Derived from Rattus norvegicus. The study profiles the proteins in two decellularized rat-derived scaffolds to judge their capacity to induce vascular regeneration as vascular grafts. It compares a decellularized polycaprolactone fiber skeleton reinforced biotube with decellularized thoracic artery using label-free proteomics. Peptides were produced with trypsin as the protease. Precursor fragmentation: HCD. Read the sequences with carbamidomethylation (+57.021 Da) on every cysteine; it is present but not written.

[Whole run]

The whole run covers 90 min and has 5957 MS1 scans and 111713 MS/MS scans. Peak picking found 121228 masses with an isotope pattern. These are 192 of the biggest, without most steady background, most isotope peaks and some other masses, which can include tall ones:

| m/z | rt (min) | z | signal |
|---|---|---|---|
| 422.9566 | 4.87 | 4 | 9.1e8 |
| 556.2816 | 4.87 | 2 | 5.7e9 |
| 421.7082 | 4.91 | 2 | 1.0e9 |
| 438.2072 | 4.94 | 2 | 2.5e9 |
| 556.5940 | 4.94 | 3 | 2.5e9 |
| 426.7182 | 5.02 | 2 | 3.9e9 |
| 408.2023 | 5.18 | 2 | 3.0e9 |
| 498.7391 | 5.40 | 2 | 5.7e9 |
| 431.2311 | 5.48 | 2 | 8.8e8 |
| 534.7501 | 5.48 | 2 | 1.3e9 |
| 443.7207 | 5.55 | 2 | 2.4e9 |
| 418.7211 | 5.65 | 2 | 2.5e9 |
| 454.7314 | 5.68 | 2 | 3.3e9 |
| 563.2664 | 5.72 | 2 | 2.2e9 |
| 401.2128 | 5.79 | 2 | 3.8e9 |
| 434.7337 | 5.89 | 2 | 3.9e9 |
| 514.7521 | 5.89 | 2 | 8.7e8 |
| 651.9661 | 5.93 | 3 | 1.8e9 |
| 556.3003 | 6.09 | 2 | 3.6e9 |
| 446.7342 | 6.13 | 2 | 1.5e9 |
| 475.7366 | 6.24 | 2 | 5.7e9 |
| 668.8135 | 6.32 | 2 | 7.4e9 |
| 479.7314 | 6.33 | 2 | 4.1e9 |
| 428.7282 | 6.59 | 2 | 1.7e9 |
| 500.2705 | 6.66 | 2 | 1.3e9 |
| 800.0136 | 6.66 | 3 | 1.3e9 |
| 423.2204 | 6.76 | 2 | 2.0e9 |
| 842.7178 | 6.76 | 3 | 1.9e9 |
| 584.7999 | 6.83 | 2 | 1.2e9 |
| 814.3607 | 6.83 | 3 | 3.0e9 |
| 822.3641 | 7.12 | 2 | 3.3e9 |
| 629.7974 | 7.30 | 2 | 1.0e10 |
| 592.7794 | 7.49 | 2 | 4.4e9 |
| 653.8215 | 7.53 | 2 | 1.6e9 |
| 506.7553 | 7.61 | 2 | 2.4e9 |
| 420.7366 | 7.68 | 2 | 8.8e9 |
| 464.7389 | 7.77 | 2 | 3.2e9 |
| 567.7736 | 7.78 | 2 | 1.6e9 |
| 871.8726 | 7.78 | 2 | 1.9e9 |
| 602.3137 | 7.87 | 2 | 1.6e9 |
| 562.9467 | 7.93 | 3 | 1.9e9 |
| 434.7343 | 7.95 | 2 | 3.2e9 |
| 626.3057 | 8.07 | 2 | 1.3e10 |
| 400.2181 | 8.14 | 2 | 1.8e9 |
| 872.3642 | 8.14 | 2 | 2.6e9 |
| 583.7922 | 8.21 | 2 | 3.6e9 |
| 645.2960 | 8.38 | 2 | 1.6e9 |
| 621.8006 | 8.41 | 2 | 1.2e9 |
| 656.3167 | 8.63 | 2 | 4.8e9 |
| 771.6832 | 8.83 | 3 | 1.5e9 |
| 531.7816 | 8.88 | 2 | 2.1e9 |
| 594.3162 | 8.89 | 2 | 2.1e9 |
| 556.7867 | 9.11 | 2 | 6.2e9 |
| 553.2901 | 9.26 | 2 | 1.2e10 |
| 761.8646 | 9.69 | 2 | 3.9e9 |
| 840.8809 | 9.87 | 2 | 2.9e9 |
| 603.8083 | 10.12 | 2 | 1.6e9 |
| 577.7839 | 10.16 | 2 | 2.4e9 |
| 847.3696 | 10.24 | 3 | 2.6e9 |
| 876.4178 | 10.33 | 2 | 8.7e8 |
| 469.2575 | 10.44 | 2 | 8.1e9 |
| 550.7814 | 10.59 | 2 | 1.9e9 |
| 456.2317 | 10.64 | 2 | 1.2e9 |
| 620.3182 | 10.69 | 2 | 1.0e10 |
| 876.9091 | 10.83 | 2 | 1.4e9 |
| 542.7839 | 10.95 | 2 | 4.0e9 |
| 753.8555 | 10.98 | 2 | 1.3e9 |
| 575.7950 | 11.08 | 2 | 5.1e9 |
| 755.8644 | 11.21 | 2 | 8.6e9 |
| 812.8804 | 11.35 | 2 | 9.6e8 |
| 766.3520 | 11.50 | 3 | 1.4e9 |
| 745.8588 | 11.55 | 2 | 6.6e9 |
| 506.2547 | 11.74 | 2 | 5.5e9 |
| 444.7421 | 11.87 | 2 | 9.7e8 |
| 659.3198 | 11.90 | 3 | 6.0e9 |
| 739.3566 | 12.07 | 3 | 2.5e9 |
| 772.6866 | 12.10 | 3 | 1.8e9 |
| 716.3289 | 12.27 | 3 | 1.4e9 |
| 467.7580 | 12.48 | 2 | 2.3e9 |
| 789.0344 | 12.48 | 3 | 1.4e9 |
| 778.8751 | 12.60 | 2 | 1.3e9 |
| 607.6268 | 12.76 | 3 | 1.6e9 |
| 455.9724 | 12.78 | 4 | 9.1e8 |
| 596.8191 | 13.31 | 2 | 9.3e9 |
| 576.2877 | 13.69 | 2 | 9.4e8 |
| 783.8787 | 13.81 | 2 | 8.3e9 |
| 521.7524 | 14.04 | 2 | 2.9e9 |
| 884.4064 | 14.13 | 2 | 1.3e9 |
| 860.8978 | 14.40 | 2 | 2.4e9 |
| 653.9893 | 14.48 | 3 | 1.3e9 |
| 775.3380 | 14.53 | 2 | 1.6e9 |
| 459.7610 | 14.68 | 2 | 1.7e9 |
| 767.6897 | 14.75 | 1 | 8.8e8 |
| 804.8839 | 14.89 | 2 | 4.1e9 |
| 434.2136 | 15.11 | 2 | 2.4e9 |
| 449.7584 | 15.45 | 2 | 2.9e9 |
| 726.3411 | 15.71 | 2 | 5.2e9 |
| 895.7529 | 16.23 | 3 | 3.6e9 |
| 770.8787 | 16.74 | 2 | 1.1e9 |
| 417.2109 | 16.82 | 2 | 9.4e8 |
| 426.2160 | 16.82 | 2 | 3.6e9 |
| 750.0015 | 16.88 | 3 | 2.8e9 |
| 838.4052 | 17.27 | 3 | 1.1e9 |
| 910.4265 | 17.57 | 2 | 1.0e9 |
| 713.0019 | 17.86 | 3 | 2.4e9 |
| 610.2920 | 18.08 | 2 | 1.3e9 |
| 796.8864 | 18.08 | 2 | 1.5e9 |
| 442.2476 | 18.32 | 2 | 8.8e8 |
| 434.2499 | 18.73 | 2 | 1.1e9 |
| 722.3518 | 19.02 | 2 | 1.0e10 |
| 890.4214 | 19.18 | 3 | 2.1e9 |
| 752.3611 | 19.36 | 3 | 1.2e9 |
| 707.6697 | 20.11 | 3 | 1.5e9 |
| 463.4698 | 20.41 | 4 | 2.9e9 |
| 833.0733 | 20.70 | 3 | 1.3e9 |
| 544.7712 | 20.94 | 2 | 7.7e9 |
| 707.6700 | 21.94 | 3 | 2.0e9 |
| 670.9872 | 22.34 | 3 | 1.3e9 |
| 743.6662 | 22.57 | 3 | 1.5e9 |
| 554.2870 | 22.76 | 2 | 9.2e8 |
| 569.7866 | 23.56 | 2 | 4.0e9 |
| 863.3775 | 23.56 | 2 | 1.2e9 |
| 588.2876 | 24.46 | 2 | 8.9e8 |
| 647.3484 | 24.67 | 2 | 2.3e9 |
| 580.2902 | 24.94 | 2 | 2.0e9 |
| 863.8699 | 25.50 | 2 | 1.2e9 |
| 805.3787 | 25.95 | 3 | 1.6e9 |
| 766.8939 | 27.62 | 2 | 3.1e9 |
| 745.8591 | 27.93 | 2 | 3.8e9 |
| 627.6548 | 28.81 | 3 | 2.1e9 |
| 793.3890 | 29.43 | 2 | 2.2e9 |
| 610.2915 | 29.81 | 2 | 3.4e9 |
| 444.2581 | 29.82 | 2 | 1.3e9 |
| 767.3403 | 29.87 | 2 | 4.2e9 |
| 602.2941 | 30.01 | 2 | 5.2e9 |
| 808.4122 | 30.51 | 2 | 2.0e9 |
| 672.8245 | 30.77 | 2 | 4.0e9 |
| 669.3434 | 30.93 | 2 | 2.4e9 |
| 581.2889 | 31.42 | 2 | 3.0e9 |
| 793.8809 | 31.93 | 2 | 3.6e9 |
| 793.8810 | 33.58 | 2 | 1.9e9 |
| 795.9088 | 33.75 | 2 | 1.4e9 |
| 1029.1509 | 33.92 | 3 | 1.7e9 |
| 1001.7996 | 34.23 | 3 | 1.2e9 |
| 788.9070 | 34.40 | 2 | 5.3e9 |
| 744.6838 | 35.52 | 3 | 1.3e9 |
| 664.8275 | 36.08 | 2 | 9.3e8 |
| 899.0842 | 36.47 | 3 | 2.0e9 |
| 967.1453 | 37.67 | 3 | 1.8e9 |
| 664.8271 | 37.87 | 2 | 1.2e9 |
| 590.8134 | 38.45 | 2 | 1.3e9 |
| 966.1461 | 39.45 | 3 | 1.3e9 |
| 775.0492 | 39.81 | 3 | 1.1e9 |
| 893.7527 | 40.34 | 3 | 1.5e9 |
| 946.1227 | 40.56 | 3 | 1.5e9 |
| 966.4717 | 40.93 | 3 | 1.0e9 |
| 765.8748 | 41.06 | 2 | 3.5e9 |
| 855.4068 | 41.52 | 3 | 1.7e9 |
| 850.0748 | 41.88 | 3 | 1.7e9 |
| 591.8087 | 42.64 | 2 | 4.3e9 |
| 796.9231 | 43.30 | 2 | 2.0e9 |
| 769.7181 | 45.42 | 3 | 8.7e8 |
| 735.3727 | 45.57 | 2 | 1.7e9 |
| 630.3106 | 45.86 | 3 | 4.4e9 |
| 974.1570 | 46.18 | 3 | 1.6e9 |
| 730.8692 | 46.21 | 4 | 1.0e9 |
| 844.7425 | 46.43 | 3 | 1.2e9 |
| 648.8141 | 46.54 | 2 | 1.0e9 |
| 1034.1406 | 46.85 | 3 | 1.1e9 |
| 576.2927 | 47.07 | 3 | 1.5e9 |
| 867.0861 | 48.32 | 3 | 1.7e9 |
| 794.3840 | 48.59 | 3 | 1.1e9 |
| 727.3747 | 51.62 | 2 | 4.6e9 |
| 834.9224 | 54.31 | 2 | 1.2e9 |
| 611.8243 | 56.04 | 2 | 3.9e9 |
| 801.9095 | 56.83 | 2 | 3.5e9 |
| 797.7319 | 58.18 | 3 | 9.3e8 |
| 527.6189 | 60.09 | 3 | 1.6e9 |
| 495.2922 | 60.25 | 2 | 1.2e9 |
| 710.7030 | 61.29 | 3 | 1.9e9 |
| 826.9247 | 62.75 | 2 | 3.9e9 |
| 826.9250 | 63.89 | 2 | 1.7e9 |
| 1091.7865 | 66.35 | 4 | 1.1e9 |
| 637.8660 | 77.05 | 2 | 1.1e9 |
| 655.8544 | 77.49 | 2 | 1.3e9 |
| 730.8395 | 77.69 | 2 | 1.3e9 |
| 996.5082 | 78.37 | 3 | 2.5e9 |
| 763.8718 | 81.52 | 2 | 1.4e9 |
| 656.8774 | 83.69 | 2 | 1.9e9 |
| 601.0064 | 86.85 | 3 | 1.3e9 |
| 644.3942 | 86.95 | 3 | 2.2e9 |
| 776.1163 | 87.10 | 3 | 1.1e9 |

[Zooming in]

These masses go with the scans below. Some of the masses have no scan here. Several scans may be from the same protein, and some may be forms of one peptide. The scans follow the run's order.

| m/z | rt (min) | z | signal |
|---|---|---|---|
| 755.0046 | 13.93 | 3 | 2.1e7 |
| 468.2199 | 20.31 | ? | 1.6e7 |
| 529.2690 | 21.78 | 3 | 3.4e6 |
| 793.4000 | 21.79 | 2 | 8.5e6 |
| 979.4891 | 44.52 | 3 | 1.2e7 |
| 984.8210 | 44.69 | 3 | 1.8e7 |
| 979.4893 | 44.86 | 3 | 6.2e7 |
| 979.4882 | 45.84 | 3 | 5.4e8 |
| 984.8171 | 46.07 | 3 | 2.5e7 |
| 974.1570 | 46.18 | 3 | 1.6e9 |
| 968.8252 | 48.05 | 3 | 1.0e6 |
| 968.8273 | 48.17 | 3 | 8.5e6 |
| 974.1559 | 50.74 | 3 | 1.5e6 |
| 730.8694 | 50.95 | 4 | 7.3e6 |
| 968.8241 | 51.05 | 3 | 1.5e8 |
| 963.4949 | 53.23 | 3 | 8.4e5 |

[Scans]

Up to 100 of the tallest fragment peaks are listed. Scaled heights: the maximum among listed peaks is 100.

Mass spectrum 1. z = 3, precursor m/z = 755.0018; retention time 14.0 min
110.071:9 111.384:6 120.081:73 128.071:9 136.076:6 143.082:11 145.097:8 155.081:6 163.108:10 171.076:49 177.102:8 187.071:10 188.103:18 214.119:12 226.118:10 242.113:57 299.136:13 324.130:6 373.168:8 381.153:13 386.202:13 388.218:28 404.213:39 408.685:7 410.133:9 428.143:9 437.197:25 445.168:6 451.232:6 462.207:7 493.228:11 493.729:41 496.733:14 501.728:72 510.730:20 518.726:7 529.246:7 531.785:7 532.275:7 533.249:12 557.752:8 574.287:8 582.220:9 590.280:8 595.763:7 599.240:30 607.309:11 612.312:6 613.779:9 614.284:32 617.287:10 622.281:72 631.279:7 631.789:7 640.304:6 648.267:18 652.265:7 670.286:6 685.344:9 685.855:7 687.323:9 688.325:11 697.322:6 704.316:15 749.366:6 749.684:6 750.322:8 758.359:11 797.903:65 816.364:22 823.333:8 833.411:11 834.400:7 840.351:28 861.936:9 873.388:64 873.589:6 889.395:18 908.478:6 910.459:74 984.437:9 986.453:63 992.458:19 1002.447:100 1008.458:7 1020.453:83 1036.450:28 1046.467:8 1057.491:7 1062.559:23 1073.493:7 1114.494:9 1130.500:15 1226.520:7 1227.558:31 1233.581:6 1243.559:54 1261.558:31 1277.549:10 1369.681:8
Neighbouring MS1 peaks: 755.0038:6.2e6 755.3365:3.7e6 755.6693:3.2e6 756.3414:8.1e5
Ranking: no confident match

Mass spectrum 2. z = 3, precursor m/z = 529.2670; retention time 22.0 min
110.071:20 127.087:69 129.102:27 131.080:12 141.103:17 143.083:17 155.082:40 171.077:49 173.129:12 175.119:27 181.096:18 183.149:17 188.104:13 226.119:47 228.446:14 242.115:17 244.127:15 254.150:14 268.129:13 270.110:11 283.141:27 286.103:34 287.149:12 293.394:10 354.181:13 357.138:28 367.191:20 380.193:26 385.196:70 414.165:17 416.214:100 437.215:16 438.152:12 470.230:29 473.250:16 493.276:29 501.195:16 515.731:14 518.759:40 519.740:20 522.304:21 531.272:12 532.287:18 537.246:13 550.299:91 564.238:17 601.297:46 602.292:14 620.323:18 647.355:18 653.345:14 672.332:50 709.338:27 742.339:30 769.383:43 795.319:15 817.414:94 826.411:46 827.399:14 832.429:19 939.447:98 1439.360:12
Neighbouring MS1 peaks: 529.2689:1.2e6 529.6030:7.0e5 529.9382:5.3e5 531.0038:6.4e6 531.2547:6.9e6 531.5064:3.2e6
Ranking:
1) GPAGPIGPP[Oxidation]GPAGQPGDK	0.85
Fragment matches: 127.09 -> a2; 129.10 -> y1-H2O; 143.08 -> int. P[Oxidation]G-CO; 155.08 -> b2; 171.08 -> int. P[Oxidation]G; 226.12 -> b3; 244.13 -> y2-H2O; 268.13 -> int. GPP[Oxidation]; 270.11 -> int. PGD; 283.14 -> b4; 380.19 -> b5; 385.20 -> y8^2; 416.21 -> y4; 470.23 -> y10^2; 493.28 -> b6; 518.76 -> y11^2; 522.30 -> a7; 532.29 -> b7-H2O; 550.30 -> b7; 601.30 -> y6; 647.36 -> b8; 672.33 -> y7; 769.38 -> y8; 817.41 -> b10; 826.41 -> y9; 939.45 -> y10

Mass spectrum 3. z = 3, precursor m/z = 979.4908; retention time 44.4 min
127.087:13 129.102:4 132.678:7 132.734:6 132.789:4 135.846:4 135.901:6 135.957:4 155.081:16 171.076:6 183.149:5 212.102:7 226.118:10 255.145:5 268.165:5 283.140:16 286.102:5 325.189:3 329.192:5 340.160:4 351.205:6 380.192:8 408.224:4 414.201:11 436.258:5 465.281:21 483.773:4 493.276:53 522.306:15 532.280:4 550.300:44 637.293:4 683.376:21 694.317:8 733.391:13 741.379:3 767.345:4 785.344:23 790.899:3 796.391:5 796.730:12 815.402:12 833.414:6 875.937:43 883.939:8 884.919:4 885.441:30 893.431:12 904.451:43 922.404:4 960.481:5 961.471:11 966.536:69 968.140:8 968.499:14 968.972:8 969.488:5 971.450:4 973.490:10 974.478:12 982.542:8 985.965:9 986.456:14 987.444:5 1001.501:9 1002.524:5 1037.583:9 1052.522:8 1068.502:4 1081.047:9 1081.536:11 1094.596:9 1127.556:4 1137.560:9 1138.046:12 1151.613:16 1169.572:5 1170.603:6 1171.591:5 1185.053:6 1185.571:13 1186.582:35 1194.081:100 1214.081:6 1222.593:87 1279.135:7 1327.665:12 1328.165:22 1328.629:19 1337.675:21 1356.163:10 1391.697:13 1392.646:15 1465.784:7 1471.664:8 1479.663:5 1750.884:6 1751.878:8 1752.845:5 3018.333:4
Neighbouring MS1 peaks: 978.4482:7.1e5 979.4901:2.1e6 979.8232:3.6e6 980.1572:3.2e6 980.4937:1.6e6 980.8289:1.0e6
Relative to scan 2, the neutral mass is about 1350.67 Da heavier. Shared peaks include that scan's b2, b3, b4, b5, b6 and b7. Shifted by that mass, divided by the ion's charge: scan 2's y11^2 to 1194.08 (y26^2 here).
Ranking:
1) GPAGPIGP[Oxidation]P[Oxidation]GPAGQP[Oxidation]GDKGEGGAP[Oxidation]GLP[Oxidation]GIAGPR	0.70
Fragment matches: 127.09 -> a2; 155.08 -> b2; 171.08 -> int. GP[Oxidation]; 226.12 -> b3; 255.15 -> y2-NH3; 268.17 -> int. GPI; 283.14 -> b4; 286.10 -> int. P[Oxidation]GD; 325.19 -> int. GPIG; 329.19 -> y3; 380.19 -> b5; 414.20 -> int. P[Oxidation]GDK; 436.26 -> int. PAGPI; 465.28 -> a6; 483.77 -> y10^2; 493.28 -> b6; 522.31 -> a7; 532.28 -> b7-H2O; 550.30 -> b7; 683.38 -> y7; 733.39 -> y16^2; 790.90 -> y17^2; 815.40 -> b10-H2O; 833.41 -> b10; 875.94 -> y19^2; 884.92 -> b20-NH3^2; 893.43 -> b20^2; 904.45 -> y30^3; 960.48 -> y32^3; 966.54 -> y10; 973.49 -> prec-H2O^3; 985.97 -> b23^2; 1001.50 -> b12; 1037.58 -> y11; 1052.52 -> y23^2; 1081.05 -> y24^2; 1094.60 -> y12; 1127.56 -> b26^2; 1137.56 -> y25^2; 1151.61 -> y13; 1169.57 -> b14-NH3; 1185.57 -> y26-NH3^2; 1186.58 -> b14; 1194.08 -> y26^2; 1214.08 -> y27-NH3^2; 1222.59 -> y27^2; 1279.14 -> y28^2; 1327.67 -> y29^2; 1328.17 -> y29^2 isotope; 1337.68 -> y15; 1356.16 -> y30^2; 1391.70 -> y31^2; 1465.78 -> y16; 1471.66 -> b17; 1750.88 -> y19; 1751.88 -> y19 isotope

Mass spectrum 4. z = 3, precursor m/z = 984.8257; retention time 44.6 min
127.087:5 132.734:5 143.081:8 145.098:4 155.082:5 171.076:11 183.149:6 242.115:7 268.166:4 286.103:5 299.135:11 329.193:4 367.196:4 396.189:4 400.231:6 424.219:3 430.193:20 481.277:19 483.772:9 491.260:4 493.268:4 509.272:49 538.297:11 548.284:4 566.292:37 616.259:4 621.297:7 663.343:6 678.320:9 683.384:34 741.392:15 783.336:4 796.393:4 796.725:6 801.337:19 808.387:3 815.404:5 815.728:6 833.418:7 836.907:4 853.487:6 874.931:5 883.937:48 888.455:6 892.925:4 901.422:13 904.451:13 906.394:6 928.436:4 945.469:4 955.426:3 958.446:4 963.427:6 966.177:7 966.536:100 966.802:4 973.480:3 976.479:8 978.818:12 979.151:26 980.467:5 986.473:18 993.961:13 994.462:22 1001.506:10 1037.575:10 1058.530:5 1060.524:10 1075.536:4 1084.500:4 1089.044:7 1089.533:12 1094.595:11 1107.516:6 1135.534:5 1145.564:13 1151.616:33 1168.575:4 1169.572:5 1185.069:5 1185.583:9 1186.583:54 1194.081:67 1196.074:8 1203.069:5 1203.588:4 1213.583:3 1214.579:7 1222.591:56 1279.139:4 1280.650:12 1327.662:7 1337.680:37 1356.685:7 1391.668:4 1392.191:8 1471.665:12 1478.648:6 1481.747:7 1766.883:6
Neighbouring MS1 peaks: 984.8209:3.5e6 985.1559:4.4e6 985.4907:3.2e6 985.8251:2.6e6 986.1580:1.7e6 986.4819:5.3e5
Ranking:
1) GP[Oxidation]AGPIGPP[Oxidation]GP[Oxidation]AGQP[Oxidation]GDKGEGGAP[Oxidation]GLP[Oxidation]GIAGPR	0.35
Fragment matches: 127.09 -> int. GP-CO; 143.08 -> a2; 155.08 -> int. GP; 171.08 -> b2; 242.12 -> b3; 268.17 -> int. GPI; 286.10 -> int. P[Oxidation]GD; 299.14 -> b4; 329.19 -> y3; 396.19 -> b5; 400.23 -> y4; 430.19 -> int. DKGE; 481.28 -> a6; 483.77 -> y10^2; 491.26 -> b6-H2O; 509.27 -> b6; 538.30 -> a7; 548.28 -> b7-H2O; 566.29 -> b7; 663.34 -> b8; 683.38 -> y7; 808.39 -> b18^2; 815.40 -> b10-H2O; 833.42 -> b10; 836.91 -> b19^2; 853.49 -> y9; 901.42 -> b20^2; 904.45 -> y30^3; 958.45 -> b22^2; 966.54 -> y10; 978.82 -> prec-H2O^3; 979.15 -> prec-NH3^3; 993.96 -> b23^2; 994.46 -> b23^2 isotope; 1037.58 -> y11; 1060.52 -> y23^2; 1089.04 -> y24^2; 1094.60 -> y12; 1135.53 -> b26^2; 1145.56 -> y25^2; 1151.62 -> y13; 1185.07 -> y26-H2O^2; 1185.58 -> y26-NH3^2; 1194.08 -> y26^2; 1213.58 -> y27-H2O^2; 1222.59 -> y27^2; 1279.14 -> y28^2; 1280.65 -> y14; 1327.66 -> y29^2; 1337.68 -> y15

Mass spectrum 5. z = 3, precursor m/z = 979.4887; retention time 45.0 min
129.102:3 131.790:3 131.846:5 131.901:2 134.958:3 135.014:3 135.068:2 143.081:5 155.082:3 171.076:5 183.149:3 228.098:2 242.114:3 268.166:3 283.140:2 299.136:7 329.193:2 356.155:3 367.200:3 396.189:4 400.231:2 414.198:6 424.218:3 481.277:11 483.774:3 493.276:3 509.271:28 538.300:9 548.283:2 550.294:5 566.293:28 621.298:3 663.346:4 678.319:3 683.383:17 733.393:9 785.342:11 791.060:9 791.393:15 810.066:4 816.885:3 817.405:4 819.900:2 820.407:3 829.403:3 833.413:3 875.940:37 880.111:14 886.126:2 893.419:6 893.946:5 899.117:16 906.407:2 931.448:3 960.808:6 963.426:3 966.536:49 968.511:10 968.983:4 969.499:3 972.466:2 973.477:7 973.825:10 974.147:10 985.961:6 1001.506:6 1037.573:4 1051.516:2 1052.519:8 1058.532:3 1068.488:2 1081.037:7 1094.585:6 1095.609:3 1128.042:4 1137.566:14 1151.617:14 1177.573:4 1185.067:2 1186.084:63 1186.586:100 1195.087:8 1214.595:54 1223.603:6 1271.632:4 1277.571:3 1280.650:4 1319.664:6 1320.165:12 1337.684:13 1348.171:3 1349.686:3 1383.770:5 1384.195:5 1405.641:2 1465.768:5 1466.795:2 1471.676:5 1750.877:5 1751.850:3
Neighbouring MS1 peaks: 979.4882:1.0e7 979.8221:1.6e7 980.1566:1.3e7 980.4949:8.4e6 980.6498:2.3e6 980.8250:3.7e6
Ranking:
1) GP[Oxidation]AGPIGPP[Oxidation]GPAGQP[Oxidation]GDKGEGGAP[Oxidation]GLP[Oxidation]GIAGPR	0.70
Fragment matches: 143.08 -> a2; 155.08 -> int. GP; 171.08 -> b2; 242.11 -> b3; 268.17 -> int. GPI; 283.14 -> int. GPAG; 299.14 -> b4; 329.19 -> y3; 356.16 -> int. GQP[Oxidation]G; 396.19 -> b5; 400.23 -> y4; 414.20 -> int. P[Oxidation]GDK; 481.28 -> a6; 483.77 -> y10^2; 509.27 -> b6; 538.30 -> a7; 548.28 -> b7-H2O; 566.29 -> b7; 663.35 -> b8; 683.38 -> y7; 733.39 -> y16^2; 791.39 -> b18-H2O^2; 819.90 -> b19-H2O^2; 820.41 -> b19-H2O^2 isotope; 833.41 -> b10; 875.94 -> y19^2; 893.42 -> b20^2; 899.12 -> y30^3; 931.45 -> y20-NH3^2; 966.54 -> y10; 973.48 -> prec-H2O^3; 973.83 -> prec-NH3^3; 985.96 -> b23^2; 1001.51 -> b12; 1037.57 -> y11; 1052.52 -> y23^2; 1058.53 -> b13; 1081.04 -> y24^2; 1094.59 -> y12; 1137.57 -> y25^2; 1151.62 -> y13; 1177.57 -> y26-NH3^2; 1186.08 -> y26^2; 1186.59 -> b14; 1214.60 -> y27^2; 1280.65 -> y14; 1319.66 -> y29^2; 1320.17 -> y29^2 isotope; 1337.68 -> y15; 1348.17 -> y30^2; 1465.77 -> y16; 1471.68 -> b17; 1750.88 -> y19

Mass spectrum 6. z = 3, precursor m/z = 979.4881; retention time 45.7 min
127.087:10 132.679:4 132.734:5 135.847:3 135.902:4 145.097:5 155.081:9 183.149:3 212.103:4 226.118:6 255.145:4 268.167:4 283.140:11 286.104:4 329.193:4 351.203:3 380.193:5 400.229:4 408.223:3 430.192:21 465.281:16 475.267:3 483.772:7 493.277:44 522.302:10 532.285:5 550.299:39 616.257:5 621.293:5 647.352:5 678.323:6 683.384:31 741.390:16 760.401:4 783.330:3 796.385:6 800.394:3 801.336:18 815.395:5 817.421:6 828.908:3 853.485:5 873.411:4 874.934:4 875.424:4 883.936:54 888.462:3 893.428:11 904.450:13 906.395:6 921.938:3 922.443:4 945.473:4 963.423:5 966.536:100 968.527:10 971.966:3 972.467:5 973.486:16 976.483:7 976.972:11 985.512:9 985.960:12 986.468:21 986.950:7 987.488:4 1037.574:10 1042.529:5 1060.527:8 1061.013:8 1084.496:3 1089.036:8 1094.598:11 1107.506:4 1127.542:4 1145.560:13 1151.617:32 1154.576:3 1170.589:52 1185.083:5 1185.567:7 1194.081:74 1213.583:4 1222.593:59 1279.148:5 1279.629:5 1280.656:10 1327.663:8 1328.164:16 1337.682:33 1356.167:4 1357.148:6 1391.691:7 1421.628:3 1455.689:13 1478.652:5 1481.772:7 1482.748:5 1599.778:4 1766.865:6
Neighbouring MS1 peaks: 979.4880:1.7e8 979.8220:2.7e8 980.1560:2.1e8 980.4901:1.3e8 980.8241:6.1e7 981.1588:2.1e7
Ranking: no peptide assigned

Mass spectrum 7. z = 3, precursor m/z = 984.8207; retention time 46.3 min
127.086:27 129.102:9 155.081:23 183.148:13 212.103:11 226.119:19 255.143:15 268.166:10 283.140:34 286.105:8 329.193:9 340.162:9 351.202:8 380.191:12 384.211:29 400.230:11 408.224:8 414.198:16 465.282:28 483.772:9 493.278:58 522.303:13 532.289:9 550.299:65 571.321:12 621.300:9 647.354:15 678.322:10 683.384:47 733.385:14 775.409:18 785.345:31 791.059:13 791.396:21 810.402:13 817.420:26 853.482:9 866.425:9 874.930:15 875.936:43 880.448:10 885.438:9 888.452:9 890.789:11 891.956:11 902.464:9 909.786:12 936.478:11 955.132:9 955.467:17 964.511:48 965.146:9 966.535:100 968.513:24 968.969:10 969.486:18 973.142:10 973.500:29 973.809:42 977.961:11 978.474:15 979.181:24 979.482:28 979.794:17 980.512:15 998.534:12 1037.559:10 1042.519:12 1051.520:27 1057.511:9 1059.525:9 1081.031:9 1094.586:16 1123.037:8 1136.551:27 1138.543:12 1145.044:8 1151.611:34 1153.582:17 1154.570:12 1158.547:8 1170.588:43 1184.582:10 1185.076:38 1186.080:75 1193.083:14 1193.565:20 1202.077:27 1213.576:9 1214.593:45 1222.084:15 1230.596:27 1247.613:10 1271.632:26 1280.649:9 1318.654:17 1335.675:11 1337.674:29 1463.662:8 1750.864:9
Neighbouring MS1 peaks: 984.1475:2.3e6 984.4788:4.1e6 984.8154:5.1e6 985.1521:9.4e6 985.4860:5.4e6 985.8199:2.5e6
Ranking:
1) GPAGPIGP[Oxidation]P[Oxidation]GP[Oxidation]AGQP[Oxidation]GDKGEGGAP[Oxidation]GLP[Oxidation]GIAGPR	0.35
Fragment matches: 127.09 -> a2; 155.08 -> b2; 226.12 -> b3; 255.14 -> y2-NH3; 268.17 -> int. GPI; 283.14 -> b4; 286.11 -> int. P[Oxidation]GD; 329.19 -> y3; 380.19 -> b5; 400.23 -> y4; 414.20 -> int. P[Oxidation]GDK; 465.28 -> a6; 483.77 -> y10^2; 493.28 -> b6; 522.30 -> a7; 532.29 -> b7-H2O; 550.30 -> b7; 683.38 -> y7; 733.39 -> y16^2; 810.40 -> y18-H2O^2; 853.48 -> y9; 875.94 -> y19^2; 909.79 -> y30^3; 966.54 -> y10; 1037.56 -> y11; 1051.52 -> y23-H2O^2; 1094.59 -> y12; 1136.55 -> y25-H2O^2; 1151.61 -> y13; 1184.58 -> b14-H2O; 1193.08 -> y26-H2O^2; 1193.57 -> y26-NH3^2; 1202.08 -> y26^2; 1222.08 -> y27-NH3^2; 1230.60 -> y27^2; 1280.65 -> y14; 1335.68 -> y29^2; 1337.67 -> y15; 1750.86 -> y19

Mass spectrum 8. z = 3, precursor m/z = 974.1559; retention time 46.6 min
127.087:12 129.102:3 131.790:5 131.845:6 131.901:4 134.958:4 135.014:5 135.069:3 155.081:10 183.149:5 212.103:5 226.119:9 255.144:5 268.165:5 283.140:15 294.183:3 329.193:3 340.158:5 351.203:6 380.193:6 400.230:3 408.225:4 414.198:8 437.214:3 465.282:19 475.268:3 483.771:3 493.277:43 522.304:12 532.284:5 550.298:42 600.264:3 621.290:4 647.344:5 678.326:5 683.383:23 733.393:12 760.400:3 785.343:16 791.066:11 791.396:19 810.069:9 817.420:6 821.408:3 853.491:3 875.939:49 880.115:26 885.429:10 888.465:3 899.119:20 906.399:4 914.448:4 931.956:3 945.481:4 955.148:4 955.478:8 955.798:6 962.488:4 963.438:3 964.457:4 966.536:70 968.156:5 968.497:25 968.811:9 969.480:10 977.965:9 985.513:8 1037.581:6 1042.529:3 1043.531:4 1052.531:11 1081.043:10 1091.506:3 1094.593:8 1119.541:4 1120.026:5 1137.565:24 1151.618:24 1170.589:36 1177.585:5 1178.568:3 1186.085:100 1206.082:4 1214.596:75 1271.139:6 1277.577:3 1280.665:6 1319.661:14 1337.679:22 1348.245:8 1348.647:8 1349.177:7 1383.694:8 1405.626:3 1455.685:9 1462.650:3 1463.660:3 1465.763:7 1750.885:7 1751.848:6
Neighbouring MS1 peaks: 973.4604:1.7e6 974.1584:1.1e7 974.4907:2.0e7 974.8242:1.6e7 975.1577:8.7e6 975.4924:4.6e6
Ranking:
1) GPAGPIGPP[Oxidation]GPAGQP[Oxidation]GDKGEGGAP[Oxidation]GLP[Oxidation]GIAGPR	0.50
2) PGAGPIGPP[Oxidation]GPAGQP[Oxidation]GDKGEGGAP[Oxidation]GLP[Oxidation]GIAGPR	0.25
Fragment matches, taking the likeliest candidate: 127.09 -> a2; 155.08 -> b2; 226.12 -> b3; 255.14 -> y2-NH3; 268.17 -> int. GPI; 283.14 -> b4; 329.19 -> y3; 380.19 -> b5; 400.23 -> y4; 414.20 -> int. P[Oxidation]GDK; 465.28 -> a6; 475.27 -> b6-H2O; 483.77 -> y10^2; 493.28 -> b6; 522.30 -> a7; 532.28 -> b7-H2O; 550.30 -> b7; 600.26 -> int. P[Oxidation]GDKGE; 683.38 -> y7; 733.39 -> y16^2; 760.40 -> b9; 817.42 -> b10; 853.49 -> y9; 875.94 -> y19^2; 885.43 -> b20^2; 899.12 -> y30^3; 955.15 -> y32^3; 955.48 -> y32^3 isotope; 966.54 -> y10; 968.16 -> prec-H2O^3; 977.97 -> b23^2; 985.51 -> b12; 1037.58 -> y11; 1042.53 -> b13; 1043.53 -> b13 isotope; 1052.53 -> y23^2; 1081.04 -> y24^2; 1094.59 -> y12; 1119.54 -> b26^2; 1137.57 -> y25^2; 1151.62 -> y13; 1170.59 -> b14; 1186.09 -> y26^2; 1206.08 -> y27-NH3^2; 1214.60 -> y27^2; 1271.14 -> y28^2; 1280.67 -> y14; 1319.66 -> y29^2; 1337.68 -> y15; 1383.69 -> y31^2; 1455.69 -> b17; 1465.76 -> y16; 1750.89 -> y19; 1751.85 -> b20-H2O

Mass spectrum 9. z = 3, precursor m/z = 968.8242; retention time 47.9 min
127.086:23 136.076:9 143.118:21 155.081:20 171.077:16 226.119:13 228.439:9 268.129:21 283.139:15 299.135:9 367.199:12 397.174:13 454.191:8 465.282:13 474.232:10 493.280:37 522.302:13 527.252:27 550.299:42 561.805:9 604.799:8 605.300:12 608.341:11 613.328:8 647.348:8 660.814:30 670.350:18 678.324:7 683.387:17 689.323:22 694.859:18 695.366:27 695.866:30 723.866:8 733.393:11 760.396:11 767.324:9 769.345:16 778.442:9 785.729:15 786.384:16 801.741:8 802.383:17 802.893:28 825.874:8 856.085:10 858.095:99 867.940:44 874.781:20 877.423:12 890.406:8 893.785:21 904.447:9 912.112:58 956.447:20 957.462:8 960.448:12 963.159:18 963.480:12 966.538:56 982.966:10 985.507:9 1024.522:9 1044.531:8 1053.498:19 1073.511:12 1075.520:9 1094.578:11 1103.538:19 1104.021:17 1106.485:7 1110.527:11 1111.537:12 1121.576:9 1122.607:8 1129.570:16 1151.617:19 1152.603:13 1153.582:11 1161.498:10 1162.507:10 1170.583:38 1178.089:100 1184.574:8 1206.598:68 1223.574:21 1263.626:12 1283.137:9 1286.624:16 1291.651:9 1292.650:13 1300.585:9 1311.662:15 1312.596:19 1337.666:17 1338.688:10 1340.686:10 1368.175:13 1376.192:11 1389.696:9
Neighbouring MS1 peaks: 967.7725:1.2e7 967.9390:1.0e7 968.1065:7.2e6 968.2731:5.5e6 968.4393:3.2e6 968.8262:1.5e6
Compared with scan 2, this peptide measures about 1318.67 Da heavier. The peaks in common include scan 2's b2, b3, b4, b6, b7 and b8. Moved by the same mass, divided by the ion's charge: scan 2's y8^2 to 1044.53 (y23^2 here), y10^2 to 1129.57 (y25^2 here), y11^2 to 1178.09 (y26^2 here).
Ranking:
1) GPAGPIGPP[Oxidation]GPAGQPGDKGEGGAP[Oxidation]GLP[Oxidation]GIAGPR	0.65
Fragment matches: 127.09 -> a2; 155.08 -> b2; 226.12 -> b3; 268.13 -> int. GPP[Oxidation]; 283.14 -> b4; 299.14 -> int. GGAP[Oxidation]; 465.28 -> a6; 493.28 -> b6; 522.30 -> a7; 550.30 -> b7; 647.35 -> b8; 683.39 -> y7; 733.39 -> y16^2; 760.40 -> b9; 867.94 -> y19^2; 877.42 -> b20^2; 893.79 -> y30^3; 963.16 -> prec-NH3^3; 966.54 -> y10; 985.51 -> b12; 1024.52 -> b13-H2O; 1044.53 -> y23^2; 1094.58 -> y12; 1111.54 -> b26^2; 1129.57 -> y25^2; 1151.62 -> y13; 1153.58 -> b14-NH3; 1170.58 -> b14; 1178.09 -> y26^2; 1206.60 -> y27^2; 1263.63 -> y14-NH3; 1311.66 -> y29^2; 1337.67 -> y15

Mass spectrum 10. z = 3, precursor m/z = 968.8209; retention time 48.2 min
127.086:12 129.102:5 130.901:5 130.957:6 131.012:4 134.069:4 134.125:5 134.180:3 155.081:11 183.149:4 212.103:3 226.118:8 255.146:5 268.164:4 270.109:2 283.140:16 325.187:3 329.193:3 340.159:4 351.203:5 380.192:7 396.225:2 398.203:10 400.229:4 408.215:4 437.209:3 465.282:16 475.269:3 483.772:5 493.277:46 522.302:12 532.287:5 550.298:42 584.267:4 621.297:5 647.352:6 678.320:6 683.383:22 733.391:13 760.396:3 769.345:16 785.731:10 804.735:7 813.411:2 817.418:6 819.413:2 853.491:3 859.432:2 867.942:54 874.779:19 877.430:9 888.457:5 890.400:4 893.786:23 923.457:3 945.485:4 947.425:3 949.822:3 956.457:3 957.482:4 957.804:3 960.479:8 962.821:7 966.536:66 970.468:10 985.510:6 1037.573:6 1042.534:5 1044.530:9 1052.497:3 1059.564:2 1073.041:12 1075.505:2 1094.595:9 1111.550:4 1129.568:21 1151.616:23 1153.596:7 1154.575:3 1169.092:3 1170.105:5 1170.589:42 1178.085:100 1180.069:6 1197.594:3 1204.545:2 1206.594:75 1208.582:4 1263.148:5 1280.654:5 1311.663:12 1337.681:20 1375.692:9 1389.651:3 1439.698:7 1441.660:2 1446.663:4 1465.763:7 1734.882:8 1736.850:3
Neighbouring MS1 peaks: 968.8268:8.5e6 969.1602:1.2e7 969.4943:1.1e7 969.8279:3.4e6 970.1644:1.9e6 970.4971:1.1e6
Against scan 2, this peptide measures about 1318.66 Da heavier. Shared peaks include that scan's b2, b3, b4, b5, b6, b7, b8 and b10. Shifted by that mass, divided by the ion's charge: scan 2's y4 to 1734.88 (y19 here), y8^2 to 1044.53 (y23^2 here), y10^2 to 1129.57 (y25^2 here), y11^2 to 1178.09 (y26^2 here).
Ranking:
1) GPAGPIGPP[Oxidation]GPAGQPGDKGEGGAP[Oxidation]GLP[Oxidation]GIAGPR	0.55
2) PGAGPIGPP[Oxidation]GPAGQPGDKGEGGAP[Oxidation]GLP[Oxidation]GIAGPR	0.20
Fragment matches, taking the likeliest candidate: 127.09 -> a2; 155.08 -> b2; 226.12 -> b3; 255.15 -> y2-NH3; 268.16 -> int. GPI; 270.11 -> int. PGD; 283.14 -> b4; 325.19 -> int. GPIG; 329.19 -> y3; 340.16 -> int. GQPG; 380.19 -> b5; 398.20 -> int. PGDK; 400.23 -> y4; 465.28 -> a6; 475.27 -> b6-H2O; 483.77 -> y10^2; 493.28 -> b6; 522.30 -> a7; 532.29 -> b7-H2O; 550.30 -> b7; 584.27 -> int. PGDKGE; 647.35 -> b8; 683.38 -> y7; 733.39 -> y16^2; 760.40 -> b9; 817.42 -> b10; 819.41 -> y18^2; 853.49 -> y9; 859.43 -> y19-NH3^2; 867.94 -> y19^2; 877.43 -> b20^2; 893.79 -> y30^3; 923.46 -> y20-NH3^2; 949.82 -> y32^3; 960.48 -> y21^2; 962.82 -> prec-H2O^3; 966.54 -> y10; 985.51 -> b12; 1037.57 -> y11; 1042.53 -> b13; 1044.53 -> y23^2; 1073.04 -> y24^2; 1094.60 -> y12; 1111.55 -> b26^2; 1129.57 -> y25^2; 1151.62 -> y13; 1169.09 -> y26-H2O^2; 1170.59 -> b14; 1178.09 -> y26^2; 1197.59 -> y27-H2O^2; 1206.59 -> y27^2; 1263.15 -> y28^2; 1280.65 -> y14; 1311.66 -> y29^2; 1337.68 -> y15; 1375.69 -> y31^2; 1439.70 -> b17; 1465.76 -> y16; 1734.88 -> y19

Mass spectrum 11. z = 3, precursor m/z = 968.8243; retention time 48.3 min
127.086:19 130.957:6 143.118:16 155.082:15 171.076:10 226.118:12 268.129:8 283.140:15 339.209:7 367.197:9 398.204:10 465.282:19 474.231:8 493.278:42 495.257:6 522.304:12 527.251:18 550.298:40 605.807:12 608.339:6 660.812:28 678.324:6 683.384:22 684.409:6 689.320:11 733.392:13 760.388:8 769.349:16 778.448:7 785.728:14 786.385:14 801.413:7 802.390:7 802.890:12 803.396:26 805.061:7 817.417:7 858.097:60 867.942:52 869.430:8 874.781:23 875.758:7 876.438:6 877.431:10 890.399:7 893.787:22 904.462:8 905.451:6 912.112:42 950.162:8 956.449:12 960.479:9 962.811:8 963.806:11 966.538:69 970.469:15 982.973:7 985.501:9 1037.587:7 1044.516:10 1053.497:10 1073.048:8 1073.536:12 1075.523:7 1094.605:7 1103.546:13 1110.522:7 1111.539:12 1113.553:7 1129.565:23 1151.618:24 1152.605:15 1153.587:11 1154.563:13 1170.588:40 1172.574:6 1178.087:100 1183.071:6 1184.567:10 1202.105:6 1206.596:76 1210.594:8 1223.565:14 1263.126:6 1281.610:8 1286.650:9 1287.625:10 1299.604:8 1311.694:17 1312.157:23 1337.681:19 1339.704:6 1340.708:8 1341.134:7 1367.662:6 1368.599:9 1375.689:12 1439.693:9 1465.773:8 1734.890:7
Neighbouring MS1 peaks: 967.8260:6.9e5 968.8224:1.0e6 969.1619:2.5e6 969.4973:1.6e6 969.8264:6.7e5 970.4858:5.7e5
Relative to scan 2, this peptide measures about 1318.67 Da heavier. Shared peaks include scan 2's b2, b3, b4, b6, b7 and b10. Moved by the same mass, divided by the ion's charge: that scan's y4 to 1734.89 (y19 here), y8^2 to 1044.52 (y23^2 here), y10^2 to 1129.57 (y25^2 here), y11^2 to 1178.09 (y26^2 here).
Ranking:
1) GPAGPIGPP[Oxidation]GPAGQPGDKGEGGAP[Oxidation]GLP[Oxidation]GIAGPR	0.70
Fragment matches: 127.09 -> a2; 155.08 -> b2; 171.08 -> int. P[Oxidation]G; 226.12 -> b3; 268.13 -> int. GPP[Oxidation]; 283.14 -> b4; 398.20 -> int. PGDK; 465.28 -> a6; 493.28 -> b6; 522.30 -> a7; 550.30 -> b7; 683.38 -> y7; 733.39 -> y16^2; 760.39 -> b9; 817.42 -> b10; 867.94 -> y19^2; 877.43 -> b20^2; 893.79 -> y30^3; 960.48 -> y21^2; 962.81 -> prec-H2O^3; 966.54 -> y10; 985.50 -> b12; 1037.59 -> y11; 1044.52 -> y23^2; 1073.05 -> y24^2; 1094.61 -> y12; 1111.54 -> b26^2; 1129.57 -> y25^2; 1151.62 -> y13; 1170.59 -> b14; 1178.09 -> y26^2; 1206.60 -> y27^2; 1263.13 -> y28^2; 1337.68 -> y15; 1375.69 -> y31^2; 1439.69 -> b17; 1465.77 -> y16; 1734.89 -> y19

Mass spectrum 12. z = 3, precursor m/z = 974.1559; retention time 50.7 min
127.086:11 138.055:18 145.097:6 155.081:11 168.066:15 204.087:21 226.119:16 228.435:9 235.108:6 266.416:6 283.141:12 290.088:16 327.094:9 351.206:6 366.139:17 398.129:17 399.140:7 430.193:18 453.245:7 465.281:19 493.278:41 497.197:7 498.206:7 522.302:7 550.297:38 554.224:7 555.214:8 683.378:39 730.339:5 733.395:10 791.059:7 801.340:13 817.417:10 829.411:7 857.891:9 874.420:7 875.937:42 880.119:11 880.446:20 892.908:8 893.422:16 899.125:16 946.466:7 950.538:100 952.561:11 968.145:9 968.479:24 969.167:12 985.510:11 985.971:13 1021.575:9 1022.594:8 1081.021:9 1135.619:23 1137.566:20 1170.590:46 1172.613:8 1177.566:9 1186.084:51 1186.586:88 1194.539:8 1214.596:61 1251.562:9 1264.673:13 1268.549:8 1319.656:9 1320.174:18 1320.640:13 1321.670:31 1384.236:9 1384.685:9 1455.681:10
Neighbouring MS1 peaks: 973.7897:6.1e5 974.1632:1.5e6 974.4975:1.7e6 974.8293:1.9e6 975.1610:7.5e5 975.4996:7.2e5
Ranking: no confident match

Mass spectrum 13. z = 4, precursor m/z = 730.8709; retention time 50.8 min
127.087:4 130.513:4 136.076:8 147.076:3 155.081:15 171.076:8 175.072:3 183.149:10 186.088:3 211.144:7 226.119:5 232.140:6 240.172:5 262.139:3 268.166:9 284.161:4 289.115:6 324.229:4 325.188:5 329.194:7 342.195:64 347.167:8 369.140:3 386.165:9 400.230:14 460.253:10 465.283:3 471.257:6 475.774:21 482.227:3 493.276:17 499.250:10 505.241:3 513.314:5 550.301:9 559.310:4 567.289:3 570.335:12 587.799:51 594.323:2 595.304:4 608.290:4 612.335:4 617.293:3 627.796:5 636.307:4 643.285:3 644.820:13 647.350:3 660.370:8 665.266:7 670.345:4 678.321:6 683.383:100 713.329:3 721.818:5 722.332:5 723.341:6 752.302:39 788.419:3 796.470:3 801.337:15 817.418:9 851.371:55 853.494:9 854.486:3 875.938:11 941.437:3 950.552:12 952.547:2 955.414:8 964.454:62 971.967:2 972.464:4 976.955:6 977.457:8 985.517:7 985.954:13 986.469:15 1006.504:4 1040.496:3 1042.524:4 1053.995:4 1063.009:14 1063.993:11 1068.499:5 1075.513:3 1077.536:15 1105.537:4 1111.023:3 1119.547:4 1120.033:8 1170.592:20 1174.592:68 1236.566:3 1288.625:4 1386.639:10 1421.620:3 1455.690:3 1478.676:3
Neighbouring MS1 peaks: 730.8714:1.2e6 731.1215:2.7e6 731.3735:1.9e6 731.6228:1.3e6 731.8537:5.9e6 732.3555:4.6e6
Against scan 2, this peptide measures about 1334.68 Da heavier. Recurring here: that scan's b2, b3, b6, b7, b8 and b10.
Ranking:
1) GPAGPIGPP[Oxidation]GPAGQP[Oxidation]GDKGEGGAP[Oxidation]GLP[Oxidation]GIAGPR	0.70
Fragment matches: 127.09 -> a2; 155.08 -> b2; 186.09 -> int. GGA; 226.12 -> b3; 268.17 -> int. GPI; 284.16 -> int. P[Oxidation]GL; 325.19 -> int. GPIG; 329.19 -> y3; 342.20 -> y7^2; 400.23 -> y4; 465.28 -> a6; 493.28 -> b6; 513.31 -> y5; 550.30 -> b7; 570.34 -> y6; 647.35 -> b8; 683.38 -> y7; 796.47 -> y8; 817.42 -> b10; 853.49 -> y9; 875.94 -> y19^2; 985.52 -> b12; 1042.52 -> b13; 1054.00 -> b25-H2O^2; 1063.01 -> b25^2; 1111.02 -> b26-NH3^2; 1119.55 -> b26^2; 1170.59 -> b14; 1455.69 -> b17

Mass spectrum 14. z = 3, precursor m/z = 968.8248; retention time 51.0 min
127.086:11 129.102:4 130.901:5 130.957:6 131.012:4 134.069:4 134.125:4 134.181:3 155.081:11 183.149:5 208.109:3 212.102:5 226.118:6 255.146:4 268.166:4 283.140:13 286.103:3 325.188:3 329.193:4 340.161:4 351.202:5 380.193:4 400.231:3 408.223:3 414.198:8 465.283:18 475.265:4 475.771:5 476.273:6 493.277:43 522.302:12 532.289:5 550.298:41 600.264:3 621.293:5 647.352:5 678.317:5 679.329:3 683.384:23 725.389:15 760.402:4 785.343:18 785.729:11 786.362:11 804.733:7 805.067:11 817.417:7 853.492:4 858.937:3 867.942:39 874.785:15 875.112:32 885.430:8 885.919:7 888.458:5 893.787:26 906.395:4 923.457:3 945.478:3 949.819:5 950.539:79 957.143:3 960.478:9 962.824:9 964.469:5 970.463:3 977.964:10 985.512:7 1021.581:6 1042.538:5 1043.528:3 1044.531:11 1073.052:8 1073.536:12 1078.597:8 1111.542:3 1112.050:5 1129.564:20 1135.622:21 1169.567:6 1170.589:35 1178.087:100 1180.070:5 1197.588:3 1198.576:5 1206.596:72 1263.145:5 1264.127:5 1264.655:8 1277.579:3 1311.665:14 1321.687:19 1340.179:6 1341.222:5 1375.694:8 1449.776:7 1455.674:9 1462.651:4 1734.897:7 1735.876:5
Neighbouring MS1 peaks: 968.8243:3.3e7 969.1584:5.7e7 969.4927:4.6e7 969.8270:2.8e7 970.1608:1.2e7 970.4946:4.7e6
Against scan 2, this peptide measures about 1318.67 Da heavier. Shared peaks include that scan's b2, b3, b4, b5, b6, b7, b8 and b10. Moved by the same mass, divided by the ion's charge: scan 2's y4 to 1734.90 (y19 here), y8^2 to 1044.53 (y23^2 here), y10^2 to 1129.56 (y25^2 here), y11^2 to 1178.09 (y26^2 here).
Ranking:
1) GPAGPIGPP[Oxidation]GPAGQP[Oxidation]GDKGEGGAPGLP[Oxidation]GIAGPR	0.65
2) PGAGPIGPP[Oxidation]GPAGQP[Oxidation]GDKGEGGAPGLP[Oxidation]GIAGPR	0.10
Fragment matches, taking the likeliest candidate: 127.09 -> a2; 155.08 -> b2; 208.11 -> b3-H2O; 226.12 -> b3; 255.15 -> y2-NH3; 268.17 -> int. GPI; 283.14 -> b4; 286.10 -> int. P[Oxidation]GD; 325.19 -> int. GPIG; 329.19 -> y3; 380.19 -> b5; 400.23 -> y4; 414.20 -> int. P[Oxidation]GDK; 465.28 -> a6; 475.27 -> b6-H2O; 475.77 -> y10^2; 476.27 -> y10^2 isotope; 493.28 -> b6; 522.30 -> a7; 532.29 -> b7-H2O; 550.30 -> b7; 600.26 -> int. P[Oxidation]GDKGE; 647.35 -> b8; 683.38 -> y7; 725.39 -> y16^2; 760.40 -> b9; 817.42 -> b10; 853.49 -> y9; 858.94 -> y19-H2O^2; 867.94 -> y19^2; 885.43 -> b20^2; 893.79 -> y30^3; 923.46 -> y20-NH3^2; 949.82 -> y32^3; 950.54 -> y10; 960.48 -> y21^2; 962.82 -> prec-H2O^3; 977.96 -> b23^2; 985.51 -> b12; 1021.58 -> y11; 1042.54 -> b13; 1044.53 -> y23^2; 1073.05 -> y24^2; 1078.60 -> y12; 1111.54 -> b26^2; 1112.05 -> b26^2 isotope; 1129.56 -> y25^2; 1135.62 -> y13; 1169.57 -> y26-NH3^2; 1170.59 -> b14; 1178.09 -> y26^2; 1197.59 -> y27-H2O^2; 1206.60 -> y27^2; 1263.15 -> y28^2; 1264.66 -> y14; 1311.67 -> y29^2; 1321.69 -> y15; 1340.18 -> y30^2; 1375.69 -> y31^2; 1449.78 -> y16; 1455.67 -> b17; 1734.90 -> y19

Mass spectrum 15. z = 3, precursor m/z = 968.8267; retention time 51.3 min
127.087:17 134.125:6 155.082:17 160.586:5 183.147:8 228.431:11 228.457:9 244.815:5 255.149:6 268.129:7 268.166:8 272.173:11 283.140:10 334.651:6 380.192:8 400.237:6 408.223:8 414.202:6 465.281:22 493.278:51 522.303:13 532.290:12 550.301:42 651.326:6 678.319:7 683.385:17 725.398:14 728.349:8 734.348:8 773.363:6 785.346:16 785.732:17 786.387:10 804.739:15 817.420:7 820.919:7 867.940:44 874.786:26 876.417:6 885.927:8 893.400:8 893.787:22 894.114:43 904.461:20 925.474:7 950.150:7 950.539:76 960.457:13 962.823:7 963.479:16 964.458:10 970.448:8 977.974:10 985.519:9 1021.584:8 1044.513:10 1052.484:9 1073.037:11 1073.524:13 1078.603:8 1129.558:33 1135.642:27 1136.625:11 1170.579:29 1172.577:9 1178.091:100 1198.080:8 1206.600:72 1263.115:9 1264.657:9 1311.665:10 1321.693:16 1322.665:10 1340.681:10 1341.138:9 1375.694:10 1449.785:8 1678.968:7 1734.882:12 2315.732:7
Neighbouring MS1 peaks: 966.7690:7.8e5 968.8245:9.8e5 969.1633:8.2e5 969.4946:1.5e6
Against scan 2, this peptide measures about 1318.68 Da heavier. Recurring here: that scan's b2, b4, b5, b6, b7 and b10. Moved by the same mass, divided by the ion's charge: scan 2's y4 to 1734.88 (y19 here), y8^2 to 1044.51 (y23^2 here), y10^2 to 1129.56 (y25^2 here), y11^2 to 1178.09 (y26^2 here).
Ranking:
1) GPAGPIGPP[Oxidation]GPAGQP[Oxidation]GDKGEGGAPGLP[Oxidation]GIAGPR	0.70
Fragment matches: 127.09 -> a2; 155.08 -> b2; 255.15 -> y2-NH3; 268.13 -> int. GPP[Oxidation]; 268.17 -> int. GPI; 272.17 -> y2; 283.14 -> b4; 380.19 -> b5; 400.24 -> y4; 414.20 -> int. P[Oxidation]GDK; 465.28 -> a6; 493.28 -> b6; 522.30 -> a7; 532.29 -> b7-H2O; 550.30 -> b7; 683.39 -> y7; 725.40 -> y16^2; 817.42 -> b10; 820.92 -> b19^2; 867.94 -> y19^2; 876.42 -> b20-H2O^2; 893.79 -> y30^3; 894.11 -> y30^3 isotope; 950.54 -> y10; 962.82 -> prec-H2O^3; 977.97 -> b23^2; 985.52 -> b12; 1021.58 -> y11; 1044.51 -> y23^2; 1073.04 -> y24^2; 1078.60 -> y12; 1129.56 -> y25^2; 1135.64 -> y13; 1170.58 -> b14; 1178.09 -> y26^2; 1198.08 -> y27-NH3^2; 1206.60 -> y27^2; 1264.66 -> y14; 1311.67 -> y29^2; 1321.69 -> y15; 1322.67 -> b16-H2O; 1340.68 -> b16; 1375.69 -> y31^2; 1449.79 -> y16; 1734.88 -> y19

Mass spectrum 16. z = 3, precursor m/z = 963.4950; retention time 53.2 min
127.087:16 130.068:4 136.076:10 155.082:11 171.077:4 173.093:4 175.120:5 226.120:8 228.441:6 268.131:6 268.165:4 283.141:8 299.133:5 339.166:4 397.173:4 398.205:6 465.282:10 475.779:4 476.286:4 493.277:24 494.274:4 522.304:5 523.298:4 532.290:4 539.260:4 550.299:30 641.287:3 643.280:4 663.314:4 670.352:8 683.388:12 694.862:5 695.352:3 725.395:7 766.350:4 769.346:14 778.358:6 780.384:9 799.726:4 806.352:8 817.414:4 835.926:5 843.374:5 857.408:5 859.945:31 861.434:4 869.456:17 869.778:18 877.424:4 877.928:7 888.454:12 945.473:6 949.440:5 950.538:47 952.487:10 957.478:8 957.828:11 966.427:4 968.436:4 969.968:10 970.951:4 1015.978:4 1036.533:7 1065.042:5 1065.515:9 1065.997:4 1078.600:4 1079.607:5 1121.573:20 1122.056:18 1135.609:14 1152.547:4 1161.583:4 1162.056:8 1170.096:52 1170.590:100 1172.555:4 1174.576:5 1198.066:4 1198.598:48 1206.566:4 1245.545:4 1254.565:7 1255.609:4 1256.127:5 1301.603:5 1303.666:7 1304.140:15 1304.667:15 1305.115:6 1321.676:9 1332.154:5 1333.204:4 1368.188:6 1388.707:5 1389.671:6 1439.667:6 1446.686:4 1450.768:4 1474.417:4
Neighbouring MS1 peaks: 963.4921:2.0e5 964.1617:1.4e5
Compared with scan 2, the neutral mass is about 1302.68 Da heavier. Shared peaks include scan 2's b2, b3, b4, b6, b7 and b10. Shifted by that mass, divided by the ion's charge: that scan's y8^2 to 1036.53 (y23^2 here), y10^2 to 1121.57 (y25^2 here), y11^2 to 1170.10 (y26^2 here).
Ranking:
1) GPAGPIGPP[Oxidation]GPAGQPGDKGEGGAPGLP[Oxidation]GIAGPR	0.65
2) GPAGPIGPP[Oxidation]GPAGQPGDKGEGGAP[Oxidation]GLPGIAGPR	0.05
Fragment matches, taking the likeliest candidate: 127.09 -> a2; 155.08 -> b2; 171.08 -> int. P[Oxidation]G; 175.12 -> y1; 226.12 -> b3; 268.13 -> int. GPP[Oxidation]; 268.17 -> int. GPI; 283.14 -> b4; 339.17 -> int. P[Oxidation]GPA; 398.21 -> int. PGDK; 465.28 -> a6; 475.78 -> y10^2; 493.28 -> b6; 522.30 -> a7; 532.29 -> b7-H2O; 550.30 -> b7; 683.39 -> y7; 725.40 -> y16^2; 817.41 -> b10; 859.95 -> y19^2; 877.42 -> b20^2; 877.93 -> b20^2 isotope; 888.45 -> y30^3; 950.54 -> y10; 952.49 -> y21^2; 957.48 -> prec-H2O^3; 957.83 -> prec-NH3^3; 969.97 -> b23^2; 1036.53 -> y23^2; 1065.04 -> y24^2; 1078.60 -> y12; 1079.61 -> y12 isotope; 1121.57 -> y25^2; 1135.61 -> y13; 1161.58 -> y26-NH3^2; 1170.10 -> y26^2; 1170.59 -> b14; 1198.60 -> y27^2; 1303.67 -> y29^2; 1304.67 -> y15-NH3; 1321.68 -> y15; 1332.15 -> y30^2; 1439.67 -> b17

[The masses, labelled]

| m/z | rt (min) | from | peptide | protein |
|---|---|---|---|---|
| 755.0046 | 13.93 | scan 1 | unknown | - |
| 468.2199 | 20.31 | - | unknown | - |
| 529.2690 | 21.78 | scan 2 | GPAGPIGPP[Oxidation]GPAGQPGDK | Col3a1 |
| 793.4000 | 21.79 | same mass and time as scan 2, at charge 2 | GPAGPIGPP[Oxidation]GPAGQPGDK | Col3a1 |
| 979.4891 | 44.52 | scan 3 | GPAGPIGP[Oxidation]P[Oxidation]GPAGQP[Oxidation]GDKGEGGAP[Oxidation]GLP[Oxidation]GIAGPR (uncertain) | Col3a1, if the peptide is right |
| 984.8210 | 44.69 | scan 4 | GP[Oxidation]AGPIGPP[Oxidation]GP[Oxidation]AGQP[Oxidation]GDKGEGGAP[Oxidation]GLP[Oxidation]GIAGPR (only a guess) | Col3a1, if the peptide is right |
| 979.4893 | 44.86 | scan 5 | GP[Oxidation]AGPIGPP[Oxidation]GPAGQP[Oxidation]GDKGEGGAP[Oxidation]GLP[Oxidation]GIAGPR (uncertain) | Col3a1, if the peptide is right |
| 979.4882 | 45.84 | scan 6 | unknown | - |
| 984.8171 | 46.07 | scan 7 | GPAGPIGP[Oxidation]P[Oxidation]GP[Oxidation]AGQP[Oxidation]GDKGEGGAP[Oxidation]GLP[Oxidation]GIAGPR (only a guess) | Col3a1, if the peptide is right |
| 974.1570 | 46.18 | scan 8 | GPAGPIGPP[Oxidation]GPAGQP[Oxidation]GDKGEGGAP[Oxidation]GLP[Oxidation]GIAGPR (only a guess) | Col3a1, if the peptide is right |
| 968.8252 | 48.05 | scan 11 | GPAGPIGPP[Oxidation]GPAGQPGDKGEGGAP[Oxidation]GLP[Oxidation]GIAGPR (uncertain) | Col3a1, if the peptide is right |
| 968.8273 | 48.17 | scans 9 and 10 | GPAGPIGPP[Oxidation]GPAGQPGDKGEGGAP[Oxidation]GLP[Oxidation]GIAGPR (uncertain) | Col3a1, if the peptide is right |
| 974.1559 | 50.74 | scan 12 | unknown | - |
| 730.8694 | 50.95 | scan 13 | GPAGPIGPP[Oxidation]GPAGQP[Oxidation]GDKGEGGAP[Oxidation]GLP[Oxidation]GIAGPR (uncertain) | Col3a1, if the peptide is right |
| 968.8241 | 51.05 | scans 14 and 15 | GPAGPIGPP[Oxidation]GPAGQP[Oxidation]GDKGEGGAPGLP[Oxidation]GIAGPR (uncertain) | Col3a1, if the peptide is right |
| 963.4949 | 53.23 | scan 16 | GPAGPIGPP[Oxidation]GPAGQPGDKGEGGAPGLP[Oxidation]GIAGPR (uncertain) | Col3a1, if the peptide is right |